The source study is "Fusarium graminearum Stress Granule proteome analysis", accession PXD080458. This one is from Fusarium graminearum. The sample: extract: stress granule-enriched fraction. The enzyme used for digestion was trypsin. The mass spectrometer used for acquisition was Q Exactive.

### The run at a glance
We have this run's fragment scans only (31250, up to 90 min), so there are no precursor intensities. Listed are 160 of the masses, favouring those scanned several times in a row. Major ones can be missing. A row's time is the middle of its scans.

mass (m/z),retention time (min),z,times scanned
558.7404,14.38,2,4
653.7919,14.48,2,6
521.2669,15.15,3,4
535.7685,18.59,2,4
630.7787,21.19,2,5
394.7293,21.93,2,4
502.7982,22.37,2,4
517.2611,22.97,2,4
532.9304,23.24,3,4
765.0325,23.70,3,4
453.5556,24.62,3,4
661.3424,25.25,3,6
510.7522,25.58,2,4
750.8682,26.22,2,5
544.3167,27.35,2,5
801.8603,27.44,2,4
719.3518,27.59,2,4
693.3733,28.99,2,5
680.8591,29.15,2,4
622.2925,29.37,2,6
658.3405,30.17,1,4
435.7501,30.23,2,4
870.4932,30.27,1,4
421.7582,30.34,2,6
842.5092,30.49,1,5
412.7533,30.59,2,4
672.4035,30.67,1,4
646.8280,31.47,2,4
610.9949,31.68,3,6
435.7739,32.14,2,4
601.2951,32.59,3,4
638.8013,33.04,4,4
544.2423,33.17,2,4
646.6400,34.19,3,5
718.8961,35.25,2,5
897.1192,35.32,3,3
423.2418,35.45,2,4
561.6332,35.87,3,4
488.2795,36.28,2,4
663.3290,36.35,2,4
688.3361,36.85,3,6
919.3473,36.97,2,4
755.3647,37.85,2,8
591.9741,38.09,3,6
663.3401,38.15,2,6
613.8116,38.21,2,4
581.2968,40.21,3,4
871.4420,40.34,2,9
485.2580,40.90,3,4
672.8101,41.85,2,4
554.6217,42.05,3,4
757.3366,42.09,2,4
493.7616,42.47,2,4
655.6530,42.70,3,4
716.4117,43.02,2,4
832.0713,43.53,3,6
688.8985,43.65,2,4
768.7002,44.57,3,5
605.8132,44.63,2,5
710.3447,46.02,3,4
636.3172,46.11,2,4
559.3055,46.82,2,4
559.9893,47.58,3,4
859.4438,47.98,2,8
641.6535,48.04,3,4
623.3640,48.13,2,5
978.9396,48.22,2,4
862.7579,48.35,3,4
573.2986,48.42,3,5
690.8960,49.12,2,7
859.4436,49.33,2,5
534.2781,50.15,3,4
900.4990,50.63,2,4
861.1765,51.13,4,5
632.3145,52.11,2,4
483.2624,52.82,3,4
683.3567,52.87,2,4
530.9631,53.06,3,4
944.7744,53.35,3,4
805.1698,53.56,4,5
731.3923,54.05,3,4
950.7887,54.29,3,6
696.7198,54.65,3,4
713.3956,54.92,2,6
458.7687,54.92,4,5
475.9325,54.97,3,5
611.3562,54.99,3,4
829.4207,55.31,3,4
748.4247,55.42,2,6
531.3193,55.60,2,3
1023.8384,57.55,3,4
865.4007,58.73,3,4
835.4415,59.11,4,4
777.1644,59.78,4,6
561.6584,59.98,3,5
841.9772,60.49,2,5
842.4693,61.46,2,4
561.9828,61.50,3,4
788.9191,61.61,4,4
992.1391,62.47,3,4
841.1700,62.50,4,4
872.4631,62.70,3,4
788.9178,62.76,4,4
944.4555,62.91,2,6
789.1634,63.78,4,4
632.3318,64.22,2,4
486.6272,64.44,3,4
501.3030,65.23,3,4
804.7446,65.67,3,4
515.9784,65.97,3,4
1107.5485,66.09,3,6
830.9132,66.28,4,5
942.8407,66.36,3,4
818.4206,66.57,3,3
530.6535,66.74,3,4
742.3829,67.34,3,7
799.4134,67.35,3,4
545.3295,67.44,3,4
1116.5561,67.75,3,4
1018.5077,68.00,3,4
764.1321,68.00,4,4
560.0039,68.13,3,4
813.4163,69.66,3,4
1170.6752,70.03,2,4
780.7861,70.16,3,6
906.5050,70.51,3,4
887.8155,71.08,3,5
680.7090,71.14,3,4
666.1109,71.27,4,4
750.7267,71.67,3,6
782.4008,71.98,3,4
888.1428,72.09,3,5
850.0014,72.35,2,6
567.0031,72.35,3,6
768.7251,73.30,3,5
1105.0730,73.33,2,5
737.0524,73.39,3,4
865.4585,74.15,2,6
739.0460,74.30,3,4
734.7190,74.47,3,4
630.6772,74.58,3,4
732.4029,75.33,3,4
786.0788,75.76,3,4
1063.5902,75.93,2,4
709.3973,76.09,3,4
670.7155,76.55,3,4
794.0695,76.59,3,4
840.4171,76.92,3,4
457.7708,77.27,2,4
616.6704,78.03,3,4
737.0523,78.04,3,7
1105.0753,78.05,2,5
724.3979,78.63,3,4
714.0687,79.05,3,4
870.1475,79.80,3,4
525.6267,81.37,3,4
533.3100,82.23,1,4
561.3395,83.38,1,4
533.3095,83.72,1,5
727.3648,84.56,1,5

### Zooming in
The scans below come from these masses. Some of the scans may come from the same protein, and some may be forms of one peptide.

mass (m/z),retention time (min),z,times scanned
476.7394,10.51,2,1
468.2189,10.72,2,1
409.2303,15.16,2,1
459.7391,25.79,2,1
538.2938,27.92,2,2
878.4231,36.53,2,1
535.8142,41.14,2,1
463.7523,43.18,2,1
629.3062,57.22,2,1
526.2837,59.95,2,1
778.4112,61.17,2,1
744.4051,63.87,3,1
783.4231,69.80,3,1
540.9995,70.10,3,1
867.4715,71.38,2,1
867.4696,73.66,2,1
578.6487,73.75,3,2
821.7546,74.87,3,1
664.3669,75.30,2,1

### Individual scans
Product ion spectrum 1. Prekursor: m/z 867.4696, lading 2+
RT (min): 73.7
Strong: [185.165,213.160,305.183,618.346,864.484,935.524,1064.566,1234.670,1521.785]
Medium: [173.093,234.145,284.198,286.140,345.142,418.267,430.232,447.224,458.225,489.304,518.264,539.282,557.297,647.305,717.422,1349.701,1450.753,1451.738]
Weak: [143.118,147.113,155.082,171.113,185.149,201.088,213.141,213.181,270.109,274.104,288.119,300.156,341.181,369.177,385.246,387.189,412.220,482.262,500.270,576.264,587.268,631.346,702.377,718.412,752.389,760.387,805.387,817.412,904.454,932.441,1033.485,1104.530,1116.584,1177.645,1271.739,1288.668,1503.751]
Marked peaks: 147.113 is y1+ +K; 234.145 is y2+ +S; 305.183 is y3+ +A; 418.267 is y4+ +I; 489.304 is y5+ +A; 618.346 is y6+ +E; 717.422 is y7+ +V; 864.484 is y8+ +F; 935.524 is y9+ +A; 1064.566 is y10+ +E; 1177.645 is y11+ +I; 1234.670 is y12+ +G; 1349.701 is y13+ +D; 1450.753 is y14+ +T; 1521.785 is y15+ +A; 213.160 is b2+ +IV; 284.198 is b3+ +A; 385.246 is b4+ +T; 500.270 is b5+ +D; 557.297 is b6+ +G; 1116.584 is b11+; 752.389 is y15-H2O++; 482.262 is b5-H2O+; 539.282 is b6-H2O+; 185.165 is a2+; 143.118 is internal VA-CO; 155.082 is internal AT-H2O; 171.113 is internal VA; 173.093 is internal AT; 201.088 is internal EA; 270.109 is internal ATD-H2O; 274.104 is internal TDG; 286.140 is internal DGI; 288.119 is internal ATD; 300.156 is internal GIE; 345.142 is internal ATDG; 387.189 is internal VATD; 447.224 is internal EAFV
First choice: IVATDGIEAFVEAIASK (99%)
Source protein: N-acetyltransferase domain-containing protein (FUG_LOCUS356300, A0A4E9E2P1, Gibberella zeae)

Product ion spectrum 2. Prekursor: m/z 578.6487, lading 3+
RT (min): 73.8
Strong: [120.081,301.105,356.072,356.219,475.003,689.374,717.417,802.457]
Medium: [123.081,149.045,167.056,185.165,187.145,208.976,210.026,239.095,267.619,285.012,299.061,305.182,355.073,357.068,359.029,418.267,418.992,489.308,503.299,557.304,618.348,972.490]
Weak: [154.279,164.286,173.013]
Same neutral mass as scan 1, at another charge and at about the same time. Shared peaks include scan 1's b6+, y3+, y4+, y5+, y6+ and y7+.
Marked peaks: 305.182 is y3+ +ASK; 418.267 is y4+ +I; 489.308 is y5+ +A; 618.348 is y6+ +E; 717.417 is y7+ +V; 557.304 is b6+; 185.165 is a2+; 120.081 is immonium F
First choice: IVATDGIEAFVEAIASK (90%)
Source protein: N-acetyltransferase domain-containing protein (FUG_LOCUS356300, A0A4E9E2P1, Gibberella zeae)

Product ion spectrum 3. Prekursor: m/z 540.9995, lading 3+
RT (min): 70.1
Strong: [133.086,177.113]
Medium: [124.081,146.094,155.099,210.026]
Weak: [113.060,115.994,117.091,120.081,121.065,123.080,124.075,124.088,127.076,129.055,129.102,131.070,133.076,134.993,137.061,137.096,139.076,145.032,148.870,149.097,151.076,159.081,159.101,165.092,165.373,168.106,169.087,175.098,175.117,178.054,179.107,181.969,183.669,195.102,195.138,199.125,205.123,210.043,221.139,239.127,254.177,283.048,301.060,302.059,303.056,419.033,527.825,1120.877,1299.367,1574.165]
Marked peaks: none
First choice: no peptide assigned

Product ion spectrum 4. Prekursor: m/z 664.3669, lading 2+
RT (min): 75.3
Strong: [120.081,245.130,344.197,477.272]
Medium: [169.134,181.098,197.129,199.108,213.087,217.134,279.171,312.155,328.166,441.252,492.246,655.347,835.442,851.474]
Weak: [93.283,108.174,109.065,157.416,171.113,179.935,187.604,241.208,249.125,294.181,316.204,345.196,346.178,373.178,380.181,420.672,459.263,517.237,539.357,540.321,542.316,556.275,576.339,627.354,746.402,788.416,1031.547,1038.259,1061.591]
Marked peaks: none
First choice: unassigned

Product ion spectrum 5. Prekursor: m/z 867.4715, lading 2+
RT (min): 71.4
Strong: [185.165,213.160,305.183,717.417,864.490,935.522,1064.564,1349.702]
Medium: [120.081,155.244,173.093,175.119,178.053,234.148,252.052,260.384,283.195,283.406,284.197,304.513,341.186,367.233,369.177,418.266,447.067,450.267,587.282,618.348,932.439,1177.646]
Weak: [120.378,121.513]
The same precursor as scan 1, but 2 min earlier. Recurring here: that scan's y4+, y6+, y7+, y8+, y9+, y10+, y11+ and y13+.
Marked peaks: 234.148 is y2+ +SK; 305.183 is y3+ +A; 418.266 is y4+ +I; 618.348 is y6+ +EA; 717.417 is y7+ +V; 864.490 is y8+ +F; 935.522 is y9+ +A; 1064.564 is y10+ +E; 1177.646 is y11+ +I; 1349.702 is y13+ +DG; 213.160 is b2+ +IV; 284.197 is b3+ +A; 367.233 is b4-H2O+; 185.165 is a2+; 173.093 is internal AT; 120.081 is immonium F
First choice: IVATDGIEAFVEAIASK (99%)
Source protein: N-acetyltransferase domain-containing protein (FUG_LOCUS356300, A0A4E9E2P1, Gibberella zeae)

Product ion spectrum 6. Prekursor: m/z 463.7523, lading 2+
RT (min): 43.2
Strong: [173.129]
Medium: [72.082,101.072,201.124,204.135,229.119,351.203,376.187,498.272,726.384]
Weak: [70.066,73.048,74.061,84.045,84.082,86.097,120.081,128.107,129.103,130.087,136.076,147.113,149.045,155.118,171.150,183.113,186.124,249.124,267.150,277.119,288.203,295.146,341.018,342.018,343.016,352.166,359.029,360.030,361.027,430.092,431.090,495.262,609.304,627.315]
Marked peaks: 147.113 is y1+ +K; 204.135 is y2+ +G; 351.203 is y3+ +F; 498.272 is y4+ +F; 627.315 is y5+ +E; 726.384 is y6+ +V; 201.124 is b2+ +TV; 129.103 is y1-H2O+; 130.087 is y1-NH3+; 186.124 is y2-H2O+; 609.304 is y5-H2O+; 183.113 is b2-H2O+; 74.061 is a1+; 173.129 is a2+; 229.119 is internal VE; 249.124 is internal EF-CO; 267.150 is internal FF-CO; 277.119 is internal EF; 295.146 is internal FF; 352.166 is internal FFG; 376.187 is internal VEF; 72.082 is immonium V; 84.045 is immonium E-H2O; 84.082 is immonium K-NH3; 120.081 is immonium F
First choice: TVVEFFGK (99%)
Source protein: Uncharacterized protein (MDCFG202_LOCUS464305, A0A2H3H7G4, Gibberella zeae)

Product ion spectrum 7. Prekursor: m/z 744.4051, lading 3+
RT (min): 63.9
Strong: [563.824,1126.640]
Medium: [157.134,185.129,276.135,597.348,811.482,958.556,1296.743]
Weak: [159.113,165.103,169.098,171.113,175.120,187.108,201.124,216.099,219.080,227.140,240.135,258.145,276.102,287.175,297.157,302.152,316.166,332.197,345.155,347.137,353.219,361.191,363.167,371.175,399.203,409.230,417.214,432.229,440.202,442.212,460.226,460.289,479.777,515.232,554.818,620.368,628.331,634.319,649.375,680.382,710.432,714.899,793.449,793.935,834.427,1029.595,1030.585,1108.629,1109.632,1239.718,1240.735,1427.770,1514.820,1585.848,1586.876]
Marked peaks: 175.120 is y1+ +R; 460.289 is y4+ +SVV; 597.348 is y5+ +H; 710.432 is y6+ +I; 811.482 is y7+ +T; 958.556 is y8+ +F; 479.777 is y8++; 1029.595 is y9+ +A; 1126.640 is y10+ +P; 563.824 is y10++; 1239.718 is y11+ +L; 620.368 is y11++; 1296.743 is y12+ +G; 1427.770 is y13+ +M; 1514.820 is y14+ +S; 1585.848 is y15+ +A; 185.129 is b2+ +AI; 332.197 is b3+ +F; 1108.629 is y10-H2O+; 554.818 is y10-H2O++; 157.134 is a2+; 159.113 is internal SV-CO; 169.098 is internal PA; 171.113 is internal VA; 187.108 is internal SV; 216.099 is internal QS; 219.080 is internal SM; 240.135 is internal SVA-H2O; 258.145 is internal SVA; 276.102 is internal SMG; 276.135 is internal FQ; 302.152 is internal MGL; 316.166 is internal PAF; 345.155 is internal FQS-H2O; 347.137 is internal ASMG; 363.167 is internal FQS; 417.214 is internal PAFT; 1109.632 is y10-H2O+ iso1
First choice: AIFQSVASMGLPAFTIHSVVR (99%)
Source protein: Mitochondrial fission process protein 1 (FUG_LOCUS337081, A0A2H3HP56, Gibberella zeae)

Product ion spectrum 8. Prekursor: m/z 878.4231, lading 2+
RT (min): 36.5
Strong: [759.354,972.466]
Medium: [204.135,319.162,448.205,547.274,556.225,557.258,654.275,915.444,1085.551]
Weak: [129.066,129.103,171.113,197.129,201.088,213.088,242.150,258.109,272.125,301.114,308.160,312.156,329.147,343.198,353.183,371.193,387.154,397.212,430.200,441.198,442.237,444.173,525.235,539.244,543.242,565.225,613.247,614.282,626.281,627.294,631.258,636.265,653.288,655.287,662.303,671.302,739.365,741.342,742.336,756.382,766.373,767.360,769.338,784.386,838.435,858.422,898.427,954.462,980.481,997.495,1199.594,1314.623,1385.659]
Marked peaks: 204.135 is y2+ +GK; 319.162 is y3+ +D; 448.205 is y4+ +E; 547.274 is y5+ +V; 662.303 is y6+ +D; 759.354 is y7+ +P; 858.422 is y8+ +V; 915.444 is y9+ +G; 972.466 is y10+ +G; 1085.551 is y11+ +I; 1199.594 is y12+ +N; 1314.623 is y13+ +D; 1385.659 is y14+ +A; 171.113 is b2+ +LG; 242.150 is b3+ +A; 371.193 is b4+ +E; 557.258 is b6+ +AD; 671.302 is b7+ +N; 784.386 is b8+ +I; 898.427 is b10+ +GG; 997.495 is b11+ +V; 129.103 is y1-H2O+; 741.342 is y7-H2O+; 954.462 is y10-H2O+; 353.183 is b4-H2O+; 539.244 is b6-H2O+; 653.288 is b7-H2O+; 654.275 is b7-NH3+; 766.373 is b8-H2O+; 767.360 is b8-NH3+; 343.198 is a4+; 129.066 is internal GA; 197.129 is internal VP; 201.088 is internal AE; 213.088 is internal PD; 258.109 is internal GAE; 272.125 is internal AEA; 301.114 is internal ADN; 312.156 is internal VPD; 329.147 is internal GAEA; 387.154 is internal AEAD; 441.198 is internal PDVE; 556.225 is internal PDVED; 613.247 is internal PDVEDG
First choice: LGAEADNIGGVPDVEDGK (99%)
Source protein: N-acetyltransferase domain-containing protein (FUG_LOCUS356300, A0A4E9E2P1, Gibberella zeae)

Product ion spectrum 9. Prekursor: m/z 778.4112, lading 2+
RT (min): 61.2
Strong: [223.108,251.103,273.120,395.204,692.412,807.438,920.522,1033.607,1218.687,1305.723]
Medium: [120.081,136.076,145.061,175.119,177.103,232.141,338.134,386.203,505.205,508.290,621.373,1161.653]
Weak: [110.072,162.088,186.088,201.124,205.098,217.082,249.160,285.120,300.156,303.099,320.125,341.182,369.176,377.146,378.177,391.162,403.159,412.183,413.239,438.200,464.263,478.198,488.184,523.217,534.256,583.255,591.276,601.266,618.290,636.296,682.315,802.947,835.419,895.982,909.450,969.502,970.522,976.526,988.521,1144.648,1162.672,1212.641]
Marked peaks: 175.119 is y1+ +R; 232.141 is y2+ +G; 395.204 is y3+ +Y; 508.290 is y4+ +I; 621.373 is y5+ +I; 692.412 is y6+ +A; 807.438 is y7+ +D; 920.522 is y8+ +I; 1033.607 is y9+ +L; 1218.687 is y11+ +GQ; 1305.723 is y12+ +S; 251.103 is b2+ +SY; 338.134 is b3+ +S; 523.217 is b5+ +GQ; 636.296 is b6+ +L; 378.177 is y3-NH3+; 1144.648 is y10-NH3+; 320.125 is b3-H2O+; 377.146 is b4-H2O+; 505.205 is b5-H2O+; 618.290 is b6-H2O+; 223.108 is a2+; 145.061 is internal SG; 186.088 is internal GQ; 273.120 is internal SGQ; 300.156 is internal IDA; 386.203 is internal SGQL; 413.239 is internal LIDA; 136.076 is immonium Y
First choice: SYSGQLIDAIIYGR (99%)
Source protein: N-acetyltransferase domain-containing protein (FUG_LOCUS356300, A0A4E9E2P1, Gibberella zeae)

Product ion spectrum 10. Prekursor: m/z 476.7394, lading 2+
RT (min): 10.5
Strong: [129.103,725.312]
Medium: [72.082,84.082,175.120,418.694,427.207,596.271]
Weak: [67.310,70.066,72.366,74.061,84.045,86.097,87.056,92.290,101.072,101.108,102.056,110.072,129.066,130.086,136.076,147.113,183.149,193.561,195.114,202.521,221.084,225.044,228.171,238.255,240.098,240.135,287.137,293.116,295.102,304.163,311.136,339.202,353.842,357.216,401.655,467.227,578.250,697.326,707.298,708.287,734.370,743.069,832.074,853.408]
Marked peaks: 175.120 is y1+ +R; 304.163 is y2+ +E; 467.227 is y3+ +Y; 596.271 is y4+ +E; 725.312 is y5+ +E; 853.408 is y6+ +K; 427.207 is y6++; 228.171 is b2+ +VK; 357.216 is b3+ +E; 287.137 is y2-NH3+; 707.298 is y5-H2O+; 708.287 is y5-NH3+; 418.694 is y6-NH3++; 339.202 is b3-H2O+; 293.116 is internal EY; 72.082 is immonium V; 84.045 is immonium E-H2O; 84.082 is immonium K-NH3; 101.108 is immonium K; 102.056 is immonium E; 136.076 is immonium Y
First choice: VKEEYER (99%)
Source protein: Uncharacterized protein (MDCFG202_LOCUS464305, A0A2H3H7G4, Gibberella zeae)

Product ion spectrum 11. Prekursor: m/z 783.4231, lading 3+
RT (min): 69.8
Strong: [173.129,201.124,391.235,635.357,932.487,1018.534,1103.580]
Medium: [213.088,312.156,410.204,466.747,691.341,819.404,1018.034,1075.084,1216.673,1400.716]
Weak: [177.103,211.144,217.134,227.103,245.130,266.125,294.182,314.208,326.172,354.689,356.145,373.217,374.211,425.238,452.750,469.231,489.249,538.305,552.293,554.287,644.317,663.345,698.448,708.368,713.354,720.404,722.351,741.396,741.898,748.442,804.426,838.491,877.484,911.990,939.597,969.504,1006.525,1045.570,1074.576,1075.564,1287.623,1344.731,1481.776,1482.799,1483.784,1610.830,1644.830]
Marked peaks: 294.182 is y2+ +FK; 391.235 is y3+ +P; 538.305 is y4+ +F; 635.357 is y5+ +P; 748.442 is y6+ +L; 877.484 is y7+ +E; 1006.525 is y8+ +E; 1103.580 is y9+ +P; 552.293 is y9++; 1216.673 is y10+ +L; 1344.731 is y11+ +Q; 1481.776 is y12+ +H; 741.396 is y12++; 1610.830 is y13+ +E; 911.990 is y15++ +VL; 969.504 is y16++ +D; 1018.034 is y17++ +P; 1074.576 is y18++ +L; 201.124 is b2+ +SI; 314.208 is b3+ +L; 374.211 is y3-NH3+; 173.129 is a2+; 211.144 is internal LP; 213.088 is internal PD; 217.134 is internal PF-CO; 227.103 is internal PE; 245.130 is internal PF; 266.125 is internal HQ; 312.156 is internal PDV; 326.172 is internal LPD; 356.145 is internal PEE; 425.238 is internal LPDV; 469.231 is internal LPEE; 489.249 is internal PFPF; 554.287 is internal PDVLE; 691.341 is internal PDVLEH; 713.354 is internal PEELPF; 741.898 is y12++ iso1; 1018.534 is y17++ iso1; 1075.084 is y18++ iso1
First choice: SILPDVLEHQLPEELPFPFK (99%)
Source protein: N-acetyltransferase domain-containing protein (FUG_LOCUS356300, A0A4E9E2P1, Gibberella zeae)

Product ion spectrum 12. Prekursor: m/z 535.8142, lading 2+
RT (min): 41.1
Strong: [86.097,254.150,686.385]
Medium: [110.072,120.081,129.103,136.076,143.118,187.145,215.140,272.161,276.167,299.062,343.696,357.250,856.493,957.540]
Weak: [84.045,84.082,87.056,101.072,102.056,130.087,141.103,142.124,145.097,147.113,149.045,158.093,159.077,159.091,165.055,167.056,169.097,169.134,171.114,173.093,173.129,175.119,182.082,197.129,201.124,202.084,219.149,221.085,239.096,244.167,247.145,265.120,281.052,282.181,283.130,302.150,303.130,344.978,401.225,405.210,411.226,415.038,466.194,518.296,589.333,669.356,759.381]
Marked peaks: 175.119 is y1+ +R; 276.167 is y2+ +T; 405.210 is y3+ +E; 518.296 is y4+ +L; 589.333 is y5+ +A; 686.385 is y6+ +P; 343.696 is y6++; 856.493 is y8+ +GL; 957.540 is y9+ +T; 215.140 is b2+ +IT; 272.161 is b3+ +G; 158.093 is y1-NH3+; 669.356 is y6-NH3+; 197.129 is b2-H2O+; 254.150 is b3-H2O+; 187.145 is a2+; 244.167 is a3+; 141.103 is internal PA-CO; 143.118 is internal GL-CO; 159.077 is internal TG; 169.097 is internal PA; 171.114 is internal GL; 282.181 is internal LPA; 411.226 is internal PALE; 84.045 is immonium E-H2O; 86.097 is immonium L/I; 102.056 is immonium E
First choice: ITGLPALETR (99%)
Source protein: Mitochondrial fission process protein 1 (FUG_LOCUS337081, A0A2H3HP56, Gibberella zeae)

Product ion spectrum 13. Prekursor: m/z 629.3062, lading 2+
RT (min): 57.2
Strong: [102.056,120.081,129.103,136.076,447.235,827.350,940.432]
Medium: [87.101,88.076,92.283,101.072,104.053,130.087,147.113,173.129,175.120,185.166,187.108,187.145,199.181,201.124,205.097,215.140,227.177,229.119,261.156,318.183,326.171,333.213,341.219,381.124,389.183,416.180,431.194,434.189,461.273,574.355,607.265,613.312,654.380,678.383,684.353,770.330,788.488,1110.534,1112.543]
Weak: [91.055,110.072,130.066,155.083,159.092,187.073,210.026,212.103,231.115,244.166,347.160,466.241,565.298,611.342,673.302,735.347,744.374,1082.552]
Marked peaks: 147.113 is y1+ +K; 261.156 is y3+ +GG; 447.235 is y4+ +W; 607.265 is y5+ +C[Carbamidomethyl]; 770.330 is y6+ +Y; 827.350 is y7+ +G; 940.432 is y8+ +L; 1110.534 is y10+ +GI; 205.097 is b2+ +FG; 318.183 is b3+ +I; 129.103 is y1-H2O+; 130.087 is y1-NH3+; 187.108 is y2-NH3+; 199.181 is internal IL-CO; 227.177 is internal IL; 341.219 is internal GILG; 381.124 is internal GYC[Carbamidomethyl]; 120.081 is immonium F; 136.076 is immonium Y; 159.092 is immonium W
First choice: FGILGYC[Carbamidomethyl]WGGK (99%)
Source protein: Uncharacterized protein (MDCFG202_LOCUS464305, A0A2H3H7G4, Gibberella zeae)

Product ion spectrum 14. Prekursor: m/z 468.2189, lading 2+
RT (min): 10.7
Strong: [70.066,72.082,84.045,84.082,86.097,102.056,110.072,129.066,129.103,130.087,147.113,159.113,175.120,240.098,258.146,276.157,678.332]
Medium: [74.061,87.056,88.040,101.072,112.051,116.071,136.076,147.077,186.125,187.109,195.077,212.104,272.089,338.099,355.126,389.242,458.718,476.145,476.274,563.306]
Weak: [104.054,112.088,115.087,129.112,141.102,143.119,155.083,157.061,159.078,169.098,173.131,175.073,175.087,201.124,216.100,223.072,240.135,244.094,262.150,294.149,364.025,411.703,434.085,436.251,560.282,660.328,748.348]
Marked peaks: 147.113 is y1+ +K; 276.157 is y2+ +E; 389.242 is y3+ +I; 476.274 is y4+ +S; 563.306 is y5+ +S; 678.332 is y6+ +D; 129.103 is y1-H2O+; 130.087 is y1-NH3+; 258.146 is y2-H2O+; 660.328 is y6-H2O+; 240.098 is b2-H2O+; 355.126 is b3-H2O+; 102.056 is a1+; 84.045 is immonium E-H2O; 84.082 is immonium K-NH3; 86.097 is immonium L/I; 88.040 is immonium D; 101.072 is immonium Q
First choice: EQDSSIEK (99%)
Source protein: Uncharacterized protein (MDCFG202_LOCUS464305, A0A2H3H7G4, Gibberella zeae)

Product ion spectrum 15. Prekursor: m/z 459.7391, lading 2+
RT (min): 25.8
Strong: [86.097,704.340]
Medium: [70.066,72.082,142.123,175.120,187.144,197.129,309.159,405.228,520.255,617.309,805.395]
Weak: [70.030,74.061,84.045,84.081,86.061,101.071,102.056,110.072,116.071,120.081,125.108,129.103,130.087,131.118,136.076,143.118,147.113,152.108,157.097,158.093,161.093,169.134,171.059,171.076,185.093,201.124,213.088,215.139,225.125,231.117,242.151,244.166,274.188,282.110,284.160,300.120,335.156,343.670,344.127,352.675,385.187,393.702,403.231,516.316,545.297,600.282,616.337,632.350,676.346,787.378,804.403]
Marked peaks: 175.120 is y1+ +R; 274.188 is y2+ +V; 405.228 is y3+ +M; 520.255 is y4+ +D; 617.309 is y5+ +P; 309.159 is y5++; 704.340 is y6+ +S; 352.675 is y6++; 805.395 is y7+ +T; 215.139 is b2+ +LT; 158.093 is y1-NH3+; 600.282 is y5-NH3+; 343.670 is y6-H2O++; 787.378 is y7-H2O+; 197.129 is b2-H2O+; 284.160 is b3-H2O+; 187.144 is a2+; 157.097 is internal SP-CO; 185.093 is internal SP; 213.088 is internal PD; 231.117 is internal MV; 282.110 is internal SPD-H2O; 300.120 is internal SPD; 344.127 is internal PDM; 70.066 is immonium P; 72.082 is immonium V; 74.061 is immonium T; 86.097 is immonium L/I
First choice: LTSPDMVR (99%)
Source protein: N-acetyltransferase domain-containing protein (FUG_LOCUS356300, A0A4E9E2P1, Gibberella zeae)

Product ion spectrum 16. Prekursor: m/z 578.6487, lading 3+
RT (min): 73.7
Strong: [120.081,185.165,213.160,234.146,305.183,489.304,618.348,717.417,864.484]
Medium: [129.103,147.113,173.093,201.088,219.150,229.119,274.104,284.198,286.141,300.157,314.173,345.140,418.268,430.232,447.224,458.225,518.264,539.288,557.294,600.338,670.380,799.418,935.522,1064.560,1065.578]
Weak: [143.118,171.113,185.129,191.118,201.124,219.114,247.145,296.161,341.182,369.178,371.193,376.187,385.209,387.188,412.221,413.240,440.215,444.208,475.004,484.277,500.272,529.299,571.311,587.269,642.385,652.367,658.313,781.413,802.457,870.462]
The same precursor as scan 2 and at about the same time. Recurring here: scan 2's b6+, y3+, y4+, y5+, y6+ and y7+.
Marked peaks: 147.113 is y1+ +K; 234.146 is y2+ +S; 305.183 is y3+ +A; 418.268 is y4+ +I; 489.304 is y5+ +A; 618.348 is y6+ +E; 717.417 is y7+ +V; 864.484 is y8+ +F; 935.522 is y9+ +A; 1064.560 is y10+ +E; 213.160 is b2+ +IV; 284.198 is b3+ +A; 500.272 is b5+ +TD; 557.294 is b6+ +G; 670.380 is b7+ +I; 799.418 is b8+ +E; 870.462 is b9+ +A; 129.103 is y1-H2O+; 201.124 is y4-NH3++; 600.338 is y6-H2O+; 539.288 is b6-H2O+; 652.367 is b7-H2O+; 781.413 is b8-H2O+; 185.165 is a2+; 529.299 is a6+; 642.385 is a7+; 143.118 is internal VA-CO; 171.113 is internal VA; 173.093 is internal AT; 185.129 is internal AI; 191.118 is internal AF-CO; 201.088 is internal EA; 219.114 is internal AF; 219.150 is internal FV-CO; 229.119 is internal VE; 247.145 is internal FV; 274.104 is internal TDG; 286.141 is internal DGI; 296.161 is internal IEA-H2O; 300.157 is internal GIE; 314.173 is internal IEA; 345.140 is internal ATDG; 371.193 is internal GIEA; 376.187 is internal FVE; 385.209 is internal EAIA; 387.188 is internal VATD; 413.240 is internal VEAI; 447.224 is internal EAFV; 120.081 is immonium F
First choice: IVATDGIEAFVEAIASK (99%)
Source protein: N-acetyltransferase domain-containing protein (FUG_LOCUS356300, A0A4E9E2P1, Gibberella zeae)

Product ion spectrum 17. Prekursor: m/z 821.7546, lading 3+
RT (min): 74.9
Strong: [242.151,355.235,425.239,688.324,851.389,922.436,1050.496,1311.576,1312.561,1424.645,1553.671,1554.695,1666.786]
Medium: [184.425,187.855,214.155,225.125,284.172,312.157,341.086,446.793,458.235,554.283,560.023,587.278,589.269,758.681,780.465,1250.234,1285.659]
Marked peaks: 284.172 is y2+ +HK; 458.235 is y4+ +SS; 587.278 is y5+ +E; 688.324 is y6+ +T; 851.389 is y7+ +Y; 922.436 is y8+ +A; 1050.496 is y9+ +Q; 1311.576 is y11+ +TC[Carbamidomethyl]; 1424.645 is y12+ +L; 1553.671 is y13+ +E; 1666.786 is y14+ +I; 242.151 is b2+ +IQ; 355.235 is b3+ +L; 225.125 is b2-NH3+; 214.155 is a2+
First choice: IQLLESLIELTC[Carbamidomethyl]QAYTESSHK (99%)
Source protein: Tetratricopeptide repeat and J domain-containing co-chaperone DNJ1 (FUG_LOCUS350147, A0A2H3FRV9, Gibberella zeae)

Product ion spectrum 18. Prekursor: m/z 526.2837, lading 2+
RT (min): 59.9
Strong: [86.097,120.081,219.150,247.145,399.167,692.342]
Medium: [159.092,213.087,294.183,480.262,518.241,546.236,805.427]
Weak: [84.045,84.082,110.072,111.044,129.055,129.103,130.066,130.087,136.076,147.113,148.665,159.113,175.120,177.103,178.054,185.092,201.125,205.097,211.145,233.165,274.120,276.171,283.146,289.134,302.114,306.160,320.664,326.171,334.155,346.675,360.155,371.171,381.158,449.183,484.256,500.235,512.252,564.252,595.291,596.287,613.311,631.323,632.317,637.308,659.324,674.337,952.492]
Marked peaks: 147.113 is y1+ +K; 294.183 is y2+ +F; 480.262 is y3+ +W; 595.291 is y4+ +D; 692.342 is y5+ +P; 346.675 is y5++; 805.427 is y6+ +I; 952.492 is y7+ +F; 247.145 is b2+ +VF; 129.103 is y1-H2O+; 130.087 is y1-NH3+; 276.171 is y2-H2O+; 674.337 is y5-H2O+; 219.150 is a2+; 185.092 is internal PD-CO; 211.145 is internal IP; 213.087 is internal PD; 274.120 is internal DW-CO; 302.114 is internal DW; 306.160 is internal WF-CO; 326.171 is internal IPD; 334.155 is internal WF; 399.167 is internal PDW; 449.183 is internal DWF; 512.252 is internal IPDW; 546.236 is internal PDWF; 84.082 is immonium K-NH3; 86.097 is immonium L/I; 120.081 is immonium F; 159.092 is immonium W
First choice: VFIPDWFK (99%)
Source protein: Uncharacterized protein (MDCFG202_LOCUS464305, A0A2H3H7G4, Gibberella zeae)

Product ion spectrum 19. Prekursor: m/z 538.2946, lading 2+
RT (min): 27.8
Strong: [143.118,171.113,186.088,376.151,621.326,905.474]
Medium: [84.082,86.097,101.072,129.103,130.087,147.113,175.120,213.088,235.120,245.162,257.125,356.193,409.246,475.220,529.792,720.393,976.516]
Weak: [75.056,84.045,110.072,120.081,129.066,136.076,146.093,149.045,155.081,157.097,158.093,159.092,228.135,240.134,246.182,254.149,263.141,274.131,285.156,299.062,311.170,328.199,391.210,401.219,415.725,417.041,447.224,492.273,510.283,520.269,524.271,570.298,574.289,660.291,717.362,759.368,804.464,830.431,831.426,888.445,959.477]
Marked peaks: 147.113 is y1+ +K; 246.182 is y2+ +V; 409.246 is y3+ +Y; 524.271 is y4+ +D; 621.326 is y5+ +P; 311.170 is y5++; 720.393 is y6+ +V; 905.474 is y8+ +GQ; 976.516 is y9+ +A; 171.113 is b2+ +VA; 228.135 is b3+ +G; 356.193 is b4+ +Q; 129.103 is y1-H2O+; 130.087 is y1-NH3+; 831.426 is y7-NH3+; 415.725 is y7-H2O++; 888.445 is y8-NH3+; 959.477 is y9-NH3+; 143.118 is a2+; 328.199 is a4+; 129.066 is internal AG; 158.093 is internal GQ-CO; 186.088 is internal GQ; 213.088 is internal PD; 257.125 is internal AGQ; 263.141 is internal YV; 285.156 is internal GQV; 376.151 is internal PDY; 475.220 is internal VPDY; 84.045 is immonium Q-NH3; 84.082 is immonium K-NH3; 101.072 is immonium Q; 136.076 is immonium Y
First choice: VAGQVPDYVK (99%)
Source protein: Uncharacterized protein (MDCFG202_LOCUS464305, A0A2H3H7G4, Gibberella zeae)

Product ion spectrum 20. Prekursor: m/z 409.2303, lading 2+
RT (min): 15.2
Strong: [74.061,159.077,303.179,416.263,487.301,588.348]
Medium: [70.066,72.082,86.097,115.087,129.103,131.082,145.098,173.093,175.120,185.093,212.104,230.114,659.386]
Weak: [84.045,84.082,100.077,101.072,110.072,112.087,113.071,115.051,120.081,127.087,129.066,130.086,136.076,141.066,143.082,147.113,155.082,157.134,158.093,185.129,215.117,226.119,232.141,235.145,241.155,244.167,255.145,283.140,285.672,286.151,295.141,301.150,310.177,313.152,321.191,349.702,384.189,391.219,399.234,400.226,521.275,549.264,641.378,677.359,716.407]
Marked peaks: 175.120 is y1+ +R; 232.141 is y2+ +G; 588.348 is y6+; 716.407 is y8+ +AG; 173.093 is b2+ +TA; 230.114 is b3+ +G; 158.093 is y1-NH3+; 215.117 is y2-NH3+; 285.672 is y6-H2O++; 349.702 is y8-H2O++; 155.082 is b2-H2O+; 212.104 is b3-H2O+; 74.061 is a1+; 145.098 is a2+; 400.226 is precursor-H2O++; 72.082 is immonium V; 86.097 is immonium L/I; 112.087 is immonium R-NH3
First choice: TAGVGISGR (65%)
Source protein: Uncharacterized protein (FUG_LOCUS179142, A0A4U9ENY5, Gibberella zeae), if the peptide is right

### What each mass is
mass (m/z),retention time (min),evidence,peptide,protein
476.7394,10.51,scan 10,VKEEYER,Uncharacterized protein (A0A2H3H7G4)
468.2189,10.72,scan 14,EQDSSIEK,Uncharacterized protein (A0A2H3H7G4)
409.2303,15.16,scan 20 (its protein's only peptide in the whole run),TAGVGISGR (uncertain),"Uncharacterized protein (A0A4U9ENY5), if the peptide is right (rests on one peptide)"
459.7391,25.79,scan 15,LTSPDMVR,N-acetyltransferase domain-containing protein (A0A4E9E2P1)
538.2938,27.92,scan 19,VAGQVPDYVK,Uncharacterized protein (A0A2H3H7G4)
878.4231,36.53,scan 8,LGAEADNIGGVPDVEDGK,N-acetyltransferase domain-containing protein (A0A4E9E2P1)
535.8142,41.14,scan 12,ITGLPALETR,Mitochondrial fission process protein 1 (A0A2H3HP56)
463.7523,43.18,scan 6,TVVEFFGK,Uncharacterized protein (A0A2H3H7G4)
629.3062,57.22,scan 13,FGILGYC[Carbamidomethyl]WGGK,Uncharacterized protein (A0A2H3H7G4)
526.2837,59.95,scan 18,VFIPDWFK,Uncharacterized protein (A0A2H3H7G4)
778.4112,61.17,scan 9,SYSGQLIDAIIYGR,N-acetyltransferase domain-containing protein (A0A4E9E2P1)
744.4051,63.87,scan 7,AIFQSVASMGLPAFTIHSVVR,Mitochondrial fission process protein 1 (A0A2H3HP56)
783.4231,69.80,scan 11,SILPDVLEHQLPEELPFPFK,N-acetyltransferase domain-containing protein (A0A4E9E2P1)
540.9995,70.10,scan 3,not assigned,-
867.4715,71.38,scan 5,IVATDGIEAFVEAIASK,N-acetyltransferase domain-containing protein (A0A4E9E2P1)
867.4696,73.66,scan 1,IVATDGIEAFVEAIASK,N-acetyltransferase domain-containing protein (A0A4E9E2P1)
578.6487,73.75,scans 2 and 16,IVATDGIEAFVEAIASK,N-acetyltransferase domain-containing protein (A0A4E9E2P1)
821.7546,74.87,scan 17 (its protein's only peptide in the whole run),IQLLESLIELTC[Carbamidomethyl]QAYTESSHK,Tetratricopeptide repeat and J domain-containing co-chaperone DNJ1 (A0A2H3FRV9) (rests on one peptide)
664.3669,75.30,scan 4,not assigned,-

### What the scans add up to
- Scans 1, 2, 5, 8, 9, 11, 15 and 16: 5 peptides of N-acetyltransferase domain-containing protein (FUG_LOCUS356300, A0A4E9E2P1, Gibberella zeae). These scans cover residues 485-492, 516-535, 548-582 and 1585-1598 of its 1890 residues.
- Scans 6, 10, 13, 14, 18 and 19: 6 peptides of Uncharacterized protein (MDCFG202_LOCUS464305, A0A2H3H7G4, Gibberella zeae). These scans cover residues 82-89, 121-130, 134-152, 236-242 and 246-253 of its 255 residues.
- Scans 7 and 12: 2 peptides of Mitochondrial fission process protein 1 (FUG_LOCUS337081, A0A2H3HP56, Gibberella zeae). These scans cover residues 150-159 and 180-200 of its 281 residues.